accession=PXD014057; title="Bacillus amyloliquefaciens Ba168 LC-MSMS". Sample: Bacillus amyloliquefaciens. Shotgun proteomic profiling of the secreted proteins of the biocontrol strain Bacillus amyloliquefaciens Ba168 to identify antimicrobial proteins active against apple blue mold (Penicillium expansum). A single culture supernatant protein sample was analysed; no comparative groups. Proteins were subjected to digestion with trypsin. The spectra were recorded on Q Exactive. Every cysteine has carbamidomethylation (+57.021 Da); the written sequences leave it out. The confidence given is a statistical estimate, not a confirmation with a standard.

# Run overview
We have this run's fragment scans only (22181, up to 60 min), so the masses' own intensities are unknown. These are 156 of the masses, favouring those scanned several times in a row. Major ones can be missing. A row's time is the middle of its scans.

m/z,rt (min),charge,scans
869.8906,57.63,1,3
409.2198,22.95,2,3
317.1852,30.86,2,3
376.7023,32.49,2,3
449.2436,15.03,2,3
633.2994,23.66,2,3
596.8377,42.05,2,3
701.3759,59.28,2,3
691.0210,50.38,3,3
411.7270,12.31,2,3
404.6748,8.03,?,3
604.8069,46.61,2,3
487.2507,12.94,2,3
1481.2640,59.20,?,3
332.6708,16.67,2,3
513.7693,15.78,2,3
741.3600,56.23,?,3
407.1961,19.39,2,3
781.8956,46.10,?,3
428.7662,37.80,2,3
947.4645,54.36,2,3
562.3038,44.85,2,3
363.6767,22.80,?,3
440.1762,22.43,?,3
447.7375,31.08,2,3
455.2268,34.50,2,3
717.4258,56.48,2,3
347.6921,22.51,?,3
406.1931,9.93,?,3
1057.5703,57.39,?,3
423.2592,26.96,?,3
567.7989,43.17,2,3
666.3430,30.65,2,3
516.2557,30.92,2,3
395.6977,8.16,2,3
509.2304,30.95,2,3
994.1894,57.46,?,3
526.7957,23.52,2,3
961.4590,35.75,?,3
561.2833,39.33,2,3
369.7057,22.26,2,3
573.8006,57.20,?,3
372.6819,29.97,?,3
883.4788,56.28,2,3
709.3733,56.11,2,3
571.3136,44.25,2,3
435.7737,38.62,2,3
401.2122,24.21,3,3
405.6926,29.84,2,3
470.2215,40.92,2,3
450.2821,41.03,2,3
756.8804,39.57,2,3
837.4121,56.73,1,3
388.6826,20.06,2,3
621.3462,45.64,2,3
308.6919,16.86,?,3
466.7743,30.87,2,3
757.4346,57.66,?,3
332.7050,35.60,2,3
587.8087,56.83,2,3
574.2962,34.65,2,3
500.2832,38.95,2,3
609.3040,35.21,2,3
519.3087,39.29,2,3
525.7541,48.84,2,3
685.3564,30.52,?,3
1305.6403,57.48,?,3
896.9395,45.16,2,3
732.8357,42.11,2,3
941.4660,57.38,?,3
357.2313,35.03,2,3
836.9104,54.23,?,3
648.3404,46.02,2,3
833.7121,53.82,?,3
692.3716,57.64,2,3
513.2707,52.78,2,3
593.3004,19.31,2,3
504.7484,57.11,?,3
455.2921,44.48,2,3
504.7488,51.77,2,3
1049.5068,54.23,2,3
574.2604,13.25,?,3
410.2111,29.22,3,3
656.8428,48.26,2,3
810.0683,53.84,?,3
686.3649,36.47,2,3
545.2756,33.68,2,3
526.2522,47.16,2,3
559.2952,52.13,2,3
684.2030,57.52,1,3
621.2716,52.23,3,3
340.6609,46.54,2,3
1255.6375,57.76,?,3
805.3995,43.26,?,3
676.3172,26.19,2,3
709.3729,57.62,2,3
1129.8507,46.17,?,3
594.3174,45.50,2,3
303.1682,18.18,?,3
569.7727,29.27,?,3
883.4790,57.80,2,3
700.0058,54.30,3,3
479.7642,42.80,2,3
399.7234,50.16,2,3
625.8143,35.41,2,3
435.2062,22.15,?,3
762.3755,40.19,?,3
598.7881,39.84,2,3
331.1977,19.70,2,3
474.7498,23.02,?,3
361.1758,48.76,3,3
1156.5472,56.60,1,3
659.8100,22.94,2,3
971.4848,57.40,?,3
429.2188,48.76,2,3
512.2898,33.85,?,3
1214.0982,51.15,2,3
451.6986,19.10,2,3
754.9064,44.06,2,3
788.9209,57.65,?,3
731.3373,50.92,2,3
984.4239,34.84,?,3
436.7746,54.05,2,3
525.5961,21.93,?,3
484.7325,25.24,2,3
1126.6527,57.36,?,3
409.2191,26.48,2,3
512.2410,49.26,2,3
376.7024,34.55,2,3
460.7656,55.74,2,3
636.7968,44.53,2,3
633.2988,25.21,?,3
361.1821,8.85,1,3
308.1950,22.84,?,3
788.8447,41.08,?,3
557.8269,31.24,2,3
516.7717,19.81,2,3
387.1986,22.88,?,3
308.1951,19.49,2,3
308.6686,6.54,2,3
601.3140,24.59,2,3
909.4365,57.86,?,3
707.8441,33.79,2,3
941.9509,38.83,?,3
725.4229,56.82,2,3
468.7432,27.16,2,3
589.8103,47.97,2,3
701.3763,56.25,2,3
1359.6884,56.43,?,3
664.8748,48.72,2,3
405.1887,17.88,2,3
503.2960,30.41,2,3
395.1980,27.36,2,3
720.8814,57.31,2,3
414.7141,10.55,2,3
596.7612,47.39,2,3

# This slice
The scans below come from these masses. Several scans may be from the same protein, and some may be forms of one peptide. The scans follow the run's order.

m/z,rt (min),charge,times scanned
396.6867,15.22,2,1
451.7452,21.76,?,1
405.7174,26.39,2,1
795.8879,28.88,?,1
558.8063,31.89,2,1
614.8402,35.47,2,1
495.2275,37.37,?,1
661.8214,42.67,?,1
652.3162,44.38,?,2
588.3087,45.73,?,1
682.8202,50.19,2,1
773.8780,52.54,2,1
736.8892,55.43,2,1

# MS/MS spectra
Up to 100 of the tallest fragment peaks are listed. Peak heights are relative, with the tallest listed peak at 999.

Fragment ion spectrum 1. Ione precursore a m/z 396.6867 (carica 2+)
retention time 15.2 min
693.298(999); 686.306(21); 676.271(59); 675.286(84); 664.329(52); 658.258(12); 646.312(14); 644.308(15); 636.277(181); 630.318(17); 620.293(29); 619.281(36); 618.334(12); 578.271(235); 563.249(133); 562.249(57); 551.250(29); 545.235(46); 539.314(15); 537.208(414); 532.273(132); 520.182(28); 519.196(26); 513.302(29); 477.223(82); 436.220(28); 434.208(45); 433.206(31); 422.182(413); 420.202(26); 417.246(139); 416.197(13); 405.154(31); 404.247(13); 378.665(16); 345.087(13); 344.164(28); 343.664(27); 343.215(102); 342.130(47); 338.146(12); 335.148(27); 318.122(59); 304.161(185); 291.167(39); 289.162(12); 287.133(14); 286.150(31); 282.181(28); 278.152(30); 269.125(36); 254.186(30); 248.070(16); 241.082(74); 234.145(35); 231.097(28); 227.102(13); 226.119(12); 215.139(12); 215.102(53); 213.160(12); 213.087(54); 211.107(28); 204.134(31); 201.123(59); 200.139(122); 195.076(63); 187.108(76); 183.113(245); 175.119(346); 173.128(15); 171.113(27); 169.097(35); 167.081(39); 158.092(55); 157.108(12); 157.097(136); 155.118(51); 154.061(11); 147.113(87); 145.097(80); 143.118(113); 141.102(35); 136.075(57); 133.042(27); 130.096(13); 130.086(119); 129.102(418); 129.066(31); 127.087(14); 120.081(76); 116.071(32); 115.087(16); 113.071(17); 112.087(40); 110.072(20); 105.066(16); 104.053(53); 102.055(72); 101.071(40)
Rank 1: VDTGMNR
Confidence: 99%
Identified fragments:
| m/z | ion |
|---|---|
| 104.053 | imm M |
| 112.087 | imm R-17 |
| 157.108 | y1-18 |
| 158.092 | y1-17 |
| 175.119 | y1 |
| 187.108 | a2 |
| 215.102 | b2 |
| 289.162 | y2 |
| 338.146 | y6-18^2 |
| 420.202 | y3 |
| 477.223 | y4 |
| 578.271 | y5 |
| 675.286 | y6-18 |
| 676.271 | y6-17 |
| 693.298 | y6 |

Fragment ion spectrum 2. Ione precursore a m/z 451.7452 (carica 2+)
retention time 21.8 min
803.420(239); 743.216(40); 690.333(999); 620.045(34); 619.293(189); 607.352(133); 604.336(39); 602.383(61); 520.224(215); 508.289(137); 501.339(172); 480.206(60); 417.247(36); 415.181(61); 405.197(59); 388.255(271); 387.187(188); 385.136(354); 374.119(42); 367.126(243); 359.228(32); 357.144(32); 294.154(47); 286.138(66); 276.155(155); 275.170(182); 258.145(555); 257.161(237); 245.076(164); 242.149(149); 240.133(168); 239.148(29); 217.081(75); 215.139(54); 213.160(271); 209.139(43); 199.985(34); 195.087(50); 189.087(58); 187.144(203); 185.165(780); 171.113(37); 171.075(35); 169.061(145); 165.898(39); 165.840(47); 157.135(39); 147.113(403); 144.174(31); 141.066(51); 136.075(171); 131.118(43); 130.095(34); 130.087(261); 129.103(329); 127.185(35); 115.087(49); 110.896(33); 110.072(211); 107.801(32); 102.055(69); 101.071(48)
Rank 1: VLAVDEEK
Confidence: 99%
Identified fragments:
| m/z | ion |
|---|---|
| 102.055 | imm E |
| 129.103 | y1-18 |
| 130.087 | y1-17 |
| 147.113 | y1 |
| 171.113 | int AV |
| 185.165 | a2 |
| 213.160 | b2 |
| 217.081 | int DE-28 |
| 245.076 | int DE |
| 258.145 | y2-18 |
| 276.155 | y2 |
| 286.138 | int AVD |
| 374.119 | int DEE |
| 387.187 | y3-18 |
| 405.197 | y3 |
| 415.181 | int AVDE |
| 520.224 | y4 |
| 619.293 | y5 |
| 690.333 | y6 |
| 803.420 | y7 |

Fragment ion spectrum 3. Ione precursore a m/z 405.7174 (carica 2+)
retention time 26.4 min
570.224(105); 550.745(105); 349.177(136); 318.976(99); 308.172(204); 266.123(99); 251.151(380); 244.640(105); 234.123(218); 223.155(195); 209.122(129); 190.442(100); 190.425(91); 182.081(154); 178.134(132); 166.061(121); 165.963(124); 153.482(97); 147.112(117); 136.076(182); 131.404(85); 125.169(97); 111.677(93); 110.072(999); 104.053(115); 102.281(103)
Rank 1: unassigned

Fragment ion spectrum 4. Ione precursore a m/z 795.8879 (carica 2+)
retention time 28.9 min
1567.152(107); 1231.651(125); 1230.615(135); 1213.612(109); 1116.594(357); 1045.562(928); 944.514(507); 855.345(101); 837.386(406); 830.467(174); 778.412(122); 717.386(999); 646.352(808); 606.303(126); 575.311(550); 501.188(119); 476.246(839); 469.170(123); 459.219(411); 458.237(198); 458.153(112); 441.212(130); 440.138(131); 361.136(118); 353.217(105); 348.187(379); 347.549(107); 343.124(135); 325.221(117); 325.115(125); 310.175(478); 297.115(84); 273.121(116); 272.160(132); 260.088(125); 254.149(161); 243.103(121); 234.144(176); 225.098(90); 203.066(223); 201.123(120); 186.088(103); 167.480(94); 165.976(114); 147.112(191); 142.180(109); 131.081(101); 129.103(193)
Rank 1: SDGTNATNLAAVQNSK
Confidence: 99%
Identified fragments:
| m/z | ion |
|---|---|
| 129.103 | y1-18 |
| 147.112 | y1 |
| 186.088 | int NA |
| 203.066 | b2 |
| 234.144 | y2 |
| 260.088 | b3 |
| 273.121 | int GTN |
| 343.124 | b4-18 |
| 348.187 | y3 |
| 361.136 | b4 |
| 458.153 | b5-17 |
| 458.237 | y4-18 |
| 459.219 | y4-17 |
| 476.246 | y4 |
| 575.311 | y5 |
| 646.352 | y6 |
| 717.386 | y7 |
| 830.467 | y8 |
| 944.514 | y9 |
| 1045.562 | y10 |
| 1116.594 | y11 |
| 1213.612 | y12-17 |

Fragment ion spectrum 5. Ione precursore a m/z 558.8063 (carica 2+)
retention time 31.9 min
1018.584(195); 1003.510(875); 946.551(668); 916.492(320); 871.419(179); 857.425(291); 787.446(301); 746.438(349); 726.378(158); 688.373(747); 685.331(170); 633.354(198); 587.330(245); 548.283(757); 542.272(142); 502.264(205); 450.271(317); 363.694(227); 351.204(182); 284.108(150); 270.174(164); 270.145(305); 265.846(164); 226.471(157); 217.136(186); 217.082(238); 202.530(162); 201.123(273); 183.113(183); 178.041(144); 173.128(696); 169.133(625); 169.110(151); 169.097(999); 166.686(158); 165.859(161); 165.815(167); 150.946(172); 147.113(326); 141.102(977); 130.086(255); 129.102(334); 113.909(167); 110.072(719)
Rank 1: ISEVTHGFVK
Confidence: 99%
Identified fragments:
| m/z | ion |
|---|---|
| 110.072 | imm H |
| 129.102 | y1-18 |
| 130.086 | y1-17 |
| 147.113 | y1 |
| 173.128 | a2 |
| 183.113 | b2-18 |
| 201.123 | b2 |
| 450.271 | y4 |
| 502.264 | y9^2 |
| 587.330 | y5 |
| 688.373 | y6 |
| 787.446 | y7 |
| 916.492 | y8 |

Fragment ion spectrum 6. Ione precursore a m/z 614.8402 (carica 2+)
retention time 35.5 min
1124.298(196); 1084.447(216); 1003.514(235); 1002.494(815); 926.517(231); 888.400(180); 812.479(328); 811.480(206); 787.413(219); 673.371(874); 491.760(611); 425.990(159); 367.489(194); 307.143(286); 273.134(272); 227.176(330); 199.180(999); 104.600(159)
Rank 1: ILSQNPGLVCK
Confidence: 90%
Identified fragments:
| m/z | ion |
|---|---|
| 199.180 | a2 |
| 227.176 | b2 |
| 307.143 | y2 |
| 673.371 | y6 |
| 787.413 | y7 |
| 1002.494 | y9 |

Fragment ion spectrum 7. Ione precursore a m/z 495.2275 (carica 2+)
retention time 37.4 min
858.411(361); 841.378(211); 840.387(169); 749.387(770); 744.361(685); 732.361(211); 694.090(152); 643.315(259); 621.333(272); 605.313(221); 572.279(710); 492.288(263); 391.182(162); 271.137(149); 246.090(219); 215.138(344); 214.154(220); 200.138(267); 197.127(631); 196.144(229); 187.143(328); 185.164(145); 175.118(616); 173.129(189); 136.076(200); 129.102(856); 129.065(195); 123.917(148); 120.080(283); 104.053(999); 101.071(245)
Rank 1: MNTASFYR
Confidence: 99%
Identified fragments:
| m/z | ion |
|---|---|
| 104.053 | imm M |
| 120.080 | imm F |
| 136.076 | imm Y |
| 175.118 | y1 |
| 246.090 | b2 |
| 572.279 | y4 |
| 643.315 | y5 |
| 744.361 | y6 |
| 840.387 | y7-18 |
| 841.378 | y7-17 |
| 858.411 | y7 |

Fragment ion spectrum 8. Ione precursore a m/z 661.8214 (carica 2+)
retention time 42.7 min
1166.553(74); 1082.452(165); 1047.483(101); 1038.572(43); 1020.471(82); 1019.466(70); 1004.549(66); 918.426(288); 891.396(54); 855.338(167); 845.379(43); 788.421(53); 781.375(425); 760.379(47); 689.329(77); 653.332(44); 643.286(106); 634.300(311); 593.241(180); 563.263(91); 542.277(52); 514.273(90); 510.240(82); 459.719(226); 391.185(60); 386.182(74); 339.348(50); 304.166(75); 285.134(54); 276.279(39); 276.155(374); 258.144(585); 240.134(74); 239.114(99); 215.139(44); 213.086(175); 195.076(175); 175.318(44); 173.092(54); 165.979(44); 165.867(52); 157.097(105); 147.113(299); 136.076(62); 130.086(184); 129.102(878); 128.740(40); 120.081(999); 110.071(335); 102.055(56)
Rank 1: GVFTHFATADEK
Confidence: 99%
Identified fragments:
| m/z | ion |
|---|---|
| 102.055 | imm E |
| 110.071 | imm H |
| 120.081 | imm F |
| 129.102 | a2 |
| 130.086 | y1-17 |
| 147.113 | y1 |
| 157.097 | b2 |
| 173.092 | int AT |
| 239.114 | int TH |
| 258.144 | y2-18 |
| 276.155 | y2 |
| 285.134 | int HF |
| 304.166 | b3 |
| 386.182 | int FTH |
| 391.185 | y3 |
| 459.719 | y8^2 |
| 510.240 | y9^2 |
| 514.273 | a5 |
| 542.277 | b5 |
| 563.263 | y5 |
| 634.300 | y6 |
| 689.329 | b6 |
| 760.379 | b7 |
| 781.375 | y7 |
| 918.426 | y8 |
| 1019.466 | y9 |
| 1020.471 | y9 isotope |
| 1047.483 | b10 |
| 1166.553 | y10 |

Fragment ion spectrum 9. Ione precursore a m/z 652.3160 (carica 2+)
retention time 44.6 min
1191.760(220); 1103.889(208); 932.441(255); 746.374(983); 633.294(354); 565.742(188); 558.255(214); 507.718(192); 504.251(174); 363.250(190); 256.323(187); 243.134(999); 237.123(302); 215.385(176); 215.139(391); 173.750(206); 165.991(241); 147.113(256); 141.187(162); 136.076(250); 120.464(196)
Rank 1: LEEWIEQSNR
Confidence: 99%
Identified fragments:
| m/z | ion |
|---|---|
| 215.139 | a2 |
| 243.134 | b2 |
| 504.251 | y4 |
| 558.255 | b4 |
| 633.294 | y5 |
| 746.374 | y6 |

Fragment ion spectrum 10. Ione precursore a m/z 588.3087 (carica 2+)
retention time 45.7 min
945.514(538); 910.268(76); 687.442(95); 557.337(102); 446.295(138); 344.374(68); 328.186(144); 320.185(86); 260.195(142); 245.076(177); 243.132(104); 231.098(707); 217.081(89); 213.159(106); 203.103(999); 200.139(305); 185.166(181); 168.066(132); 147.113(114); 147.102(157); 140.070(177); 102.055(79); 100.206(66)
Rank 1: TEEEIQSVLK
Confidence: 99%
Identified fragments:
| m/z | ion |
|---|---|
| 102.055 | imm E |
| 147.113 | y1 |
| 185.166 | int VL-28 |
| 203.103 | a2 |
| 213.159 | int VL |
| 231.098 | b2 |
| 243.132 | int EI |
| 260.195 | y2 |
| 446.295 | y4 |
| 557.337 | y5-17 |
| 687.442 | y6 |
| 945.514 | y8 |

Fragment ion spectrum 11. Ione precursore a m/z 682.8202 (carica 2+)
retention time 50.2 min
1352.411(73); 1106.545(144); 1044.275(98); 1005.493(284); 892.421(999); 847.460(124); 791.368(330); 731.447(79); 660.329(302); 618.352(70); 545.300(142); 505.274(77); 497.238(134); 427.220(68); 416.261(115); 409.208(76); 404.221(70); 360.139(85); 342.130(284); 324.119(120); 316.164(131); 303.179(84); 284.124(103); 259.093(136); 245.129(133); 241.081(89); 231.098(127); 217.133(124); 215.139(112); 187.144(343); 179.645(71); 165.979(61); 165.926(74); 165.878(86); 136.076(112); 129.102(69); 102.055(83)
Rank 1: EETITMDEIAGR
Confidence: 99%
Identified fragments:
| m/z | ion |
|---|---|
| 102.055 | a1 |
| 187.144 | int TI-28 |
| 215.139 | int TI |
| 231.098 | a2 |
| 241.081 | b2-18 |
| 259.093 | b2 |
| 303.179 | y3 |
| 342.130 | b3-18 |
| 360.139 | b3 |
| 416.261 | y4 |
| 545.300 | y5 |
| 660.329 | y6 |
| 791.368 | y7 |
| 892.421 | y8 |
| 1005.493 | y9 |
| 1106.545 | y10 |

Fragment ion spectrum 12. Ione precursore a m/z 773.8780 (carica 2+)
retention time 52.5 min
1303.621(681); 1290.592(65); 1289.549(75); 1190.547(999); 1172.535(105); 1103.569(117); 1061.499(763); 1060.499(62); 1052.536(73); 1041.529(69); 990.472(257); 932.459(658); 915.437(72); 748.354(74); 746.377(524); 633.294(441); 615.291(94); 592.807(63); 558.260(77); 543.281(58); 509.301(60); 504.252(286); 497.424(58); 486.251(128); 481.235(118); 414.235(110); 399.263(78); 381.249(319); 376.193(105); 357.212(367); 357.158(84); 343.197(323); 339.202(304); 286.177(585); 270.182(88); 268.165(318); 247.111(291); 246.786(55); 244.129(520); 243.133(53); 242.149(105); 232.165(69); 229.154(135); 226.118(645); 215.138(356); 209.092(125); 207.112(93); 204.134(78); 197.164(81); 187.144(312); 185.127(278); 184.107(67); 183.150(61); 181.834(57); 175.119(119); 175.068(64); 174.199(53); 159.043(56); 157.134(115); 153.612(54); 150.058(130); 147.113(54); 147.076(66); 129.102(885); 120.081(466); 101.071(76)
Relative to scan 9, the neutral mass is about 243.12 Da heavier. The peaks in common include scan 9's y4, y5 and y6. Moved by the same mass: that scan's b2 to 486.251 (b4 here).
Rank 1: DKLEEWIEQSNR
Confidence: 99%
Identified fragments:
| m/z | ion |
|---|---|
| 101.071 | imm Q |
| 175.119 | y1 |
| 215.138 | int LE-28 |
| 226.118 | b2-18 |
| 243.133 | int LE |
| 244.129 | b2 |
| 339.202 | b3-18 |
| 357.212 | b3 |
| 376.193 | y3 |
| 486.251 | b4 |
| 504.252 | y4 |
| 615.291 | b5 |
| 633.294 | y5 |
| 746.377 | y6 |
| 915.437 | y7-17 |
| 932.459 | y7 |
| 1061.499 | y8 |
| 1172.535 | y9-18 |
| 1190.547 | y9 |
| 1303.621 | y10 |

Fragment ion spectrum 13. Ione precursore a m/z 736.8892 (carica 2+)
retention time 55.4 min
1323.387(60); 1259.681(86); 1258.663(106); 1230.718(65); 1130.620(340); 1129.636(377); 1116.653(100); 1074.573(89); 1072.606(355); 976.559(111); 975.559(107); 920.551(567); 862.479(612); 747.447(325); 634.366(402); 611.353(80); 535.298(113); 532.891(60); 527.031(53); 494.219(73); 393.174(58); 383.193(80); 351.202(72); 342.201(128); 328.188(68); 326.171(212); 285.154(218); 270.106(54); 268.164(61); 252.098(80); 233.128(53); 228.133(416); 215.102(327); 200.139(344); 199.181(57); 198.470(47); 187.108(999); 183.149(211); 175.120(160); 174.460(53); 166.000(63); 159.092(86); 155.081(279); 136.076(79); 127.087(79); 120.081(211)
Rank 1: DVEGPIDIVNVFR
Confidence: 99%
Identified fragments:
| m/z | ion |
|---|---|
| 120.081 | imm F |
| 127.087 | int GP-28 |
| 155.081 | int GP |
| 175.120 | y1 |
| 187.108 | a2 |
| 215.102 | b2 |
| 268.164 | int GPI |
| 326.171 | int PID |
| 328.188 | int DIV |
| 342.201 | int IDI |
| 383.193 | int VEGP |
| 535.298 | y4 |
| 634.366 | y5 |
| 747.447 | y6 |
| 862.479 | y7 |
| 975.559 | y8 |
| 976.559 | y8 isotope |
| 1072.606 | y9 |
| 1129.636 | y10 |
| 1258.663 | y11 |

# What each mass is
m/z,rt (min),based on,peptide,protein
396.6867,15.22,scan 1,VDTGMNR,Alanine racemase (A0AAP7N4R6)
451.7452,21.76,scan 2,VLAVDEEK,RNA-binding protein S1 (A0AAP7TBZ8)
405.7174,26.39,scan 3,unassigned,-
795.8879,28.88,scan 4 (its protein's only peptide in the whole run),SDGTNATNLAAVQNSK,flgK (rests on one peptide)
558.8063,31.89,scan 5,ISEVTHGFVK,RNA-binding protein S1 (A0AAP7TBZ8)
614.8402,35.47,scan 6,ILSQNPGLVCK,Alanine racemase (A0AAP7N4R6)
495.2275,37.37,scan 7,MNTASFYR,Alanine racemase (A0AAP7N4R6)
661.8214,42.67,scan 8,GVFTHFATADEK,Alanine racemase (A0AAP7N4R6)
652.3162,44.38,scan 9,LEEWIEQSNR,RNA-binding protein S1 (A0AAP7TBZ8)
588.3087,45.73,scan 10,TEEEIQSVLK,Alanine racemase (A0AAP7N4R6)
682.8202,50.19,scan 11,EETITMDEIAGR,Alanine racemase (A0AAP7N4R6)
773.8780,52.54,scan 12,DKLEEWIEQSNR,RNA-binding protein S1 (A0AAP7TBZ8)
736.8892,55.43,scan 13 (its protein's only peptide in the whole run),DVEGPIDIVNVFR,CoA-binding protein (A0A9Q3QG53) (rests on one peptide)

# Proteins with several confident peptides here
- Scans 1, 6, 7, 8, 10 and 11: 6 peptides of Alanine racemase (BKP66_15795, A0AAP7N4R6). These scans cover residues 1-8, 131-137, 142-174 and 338-349 of its 389 residues.
- Scans 2, 5, 9 and 12: 4 peptides of RNA-binding protein S1 (BKP66_10135, A0AAP7TBZ8). These scans cover residues 37-46, 62-69 and 113-124 of its 130 residues.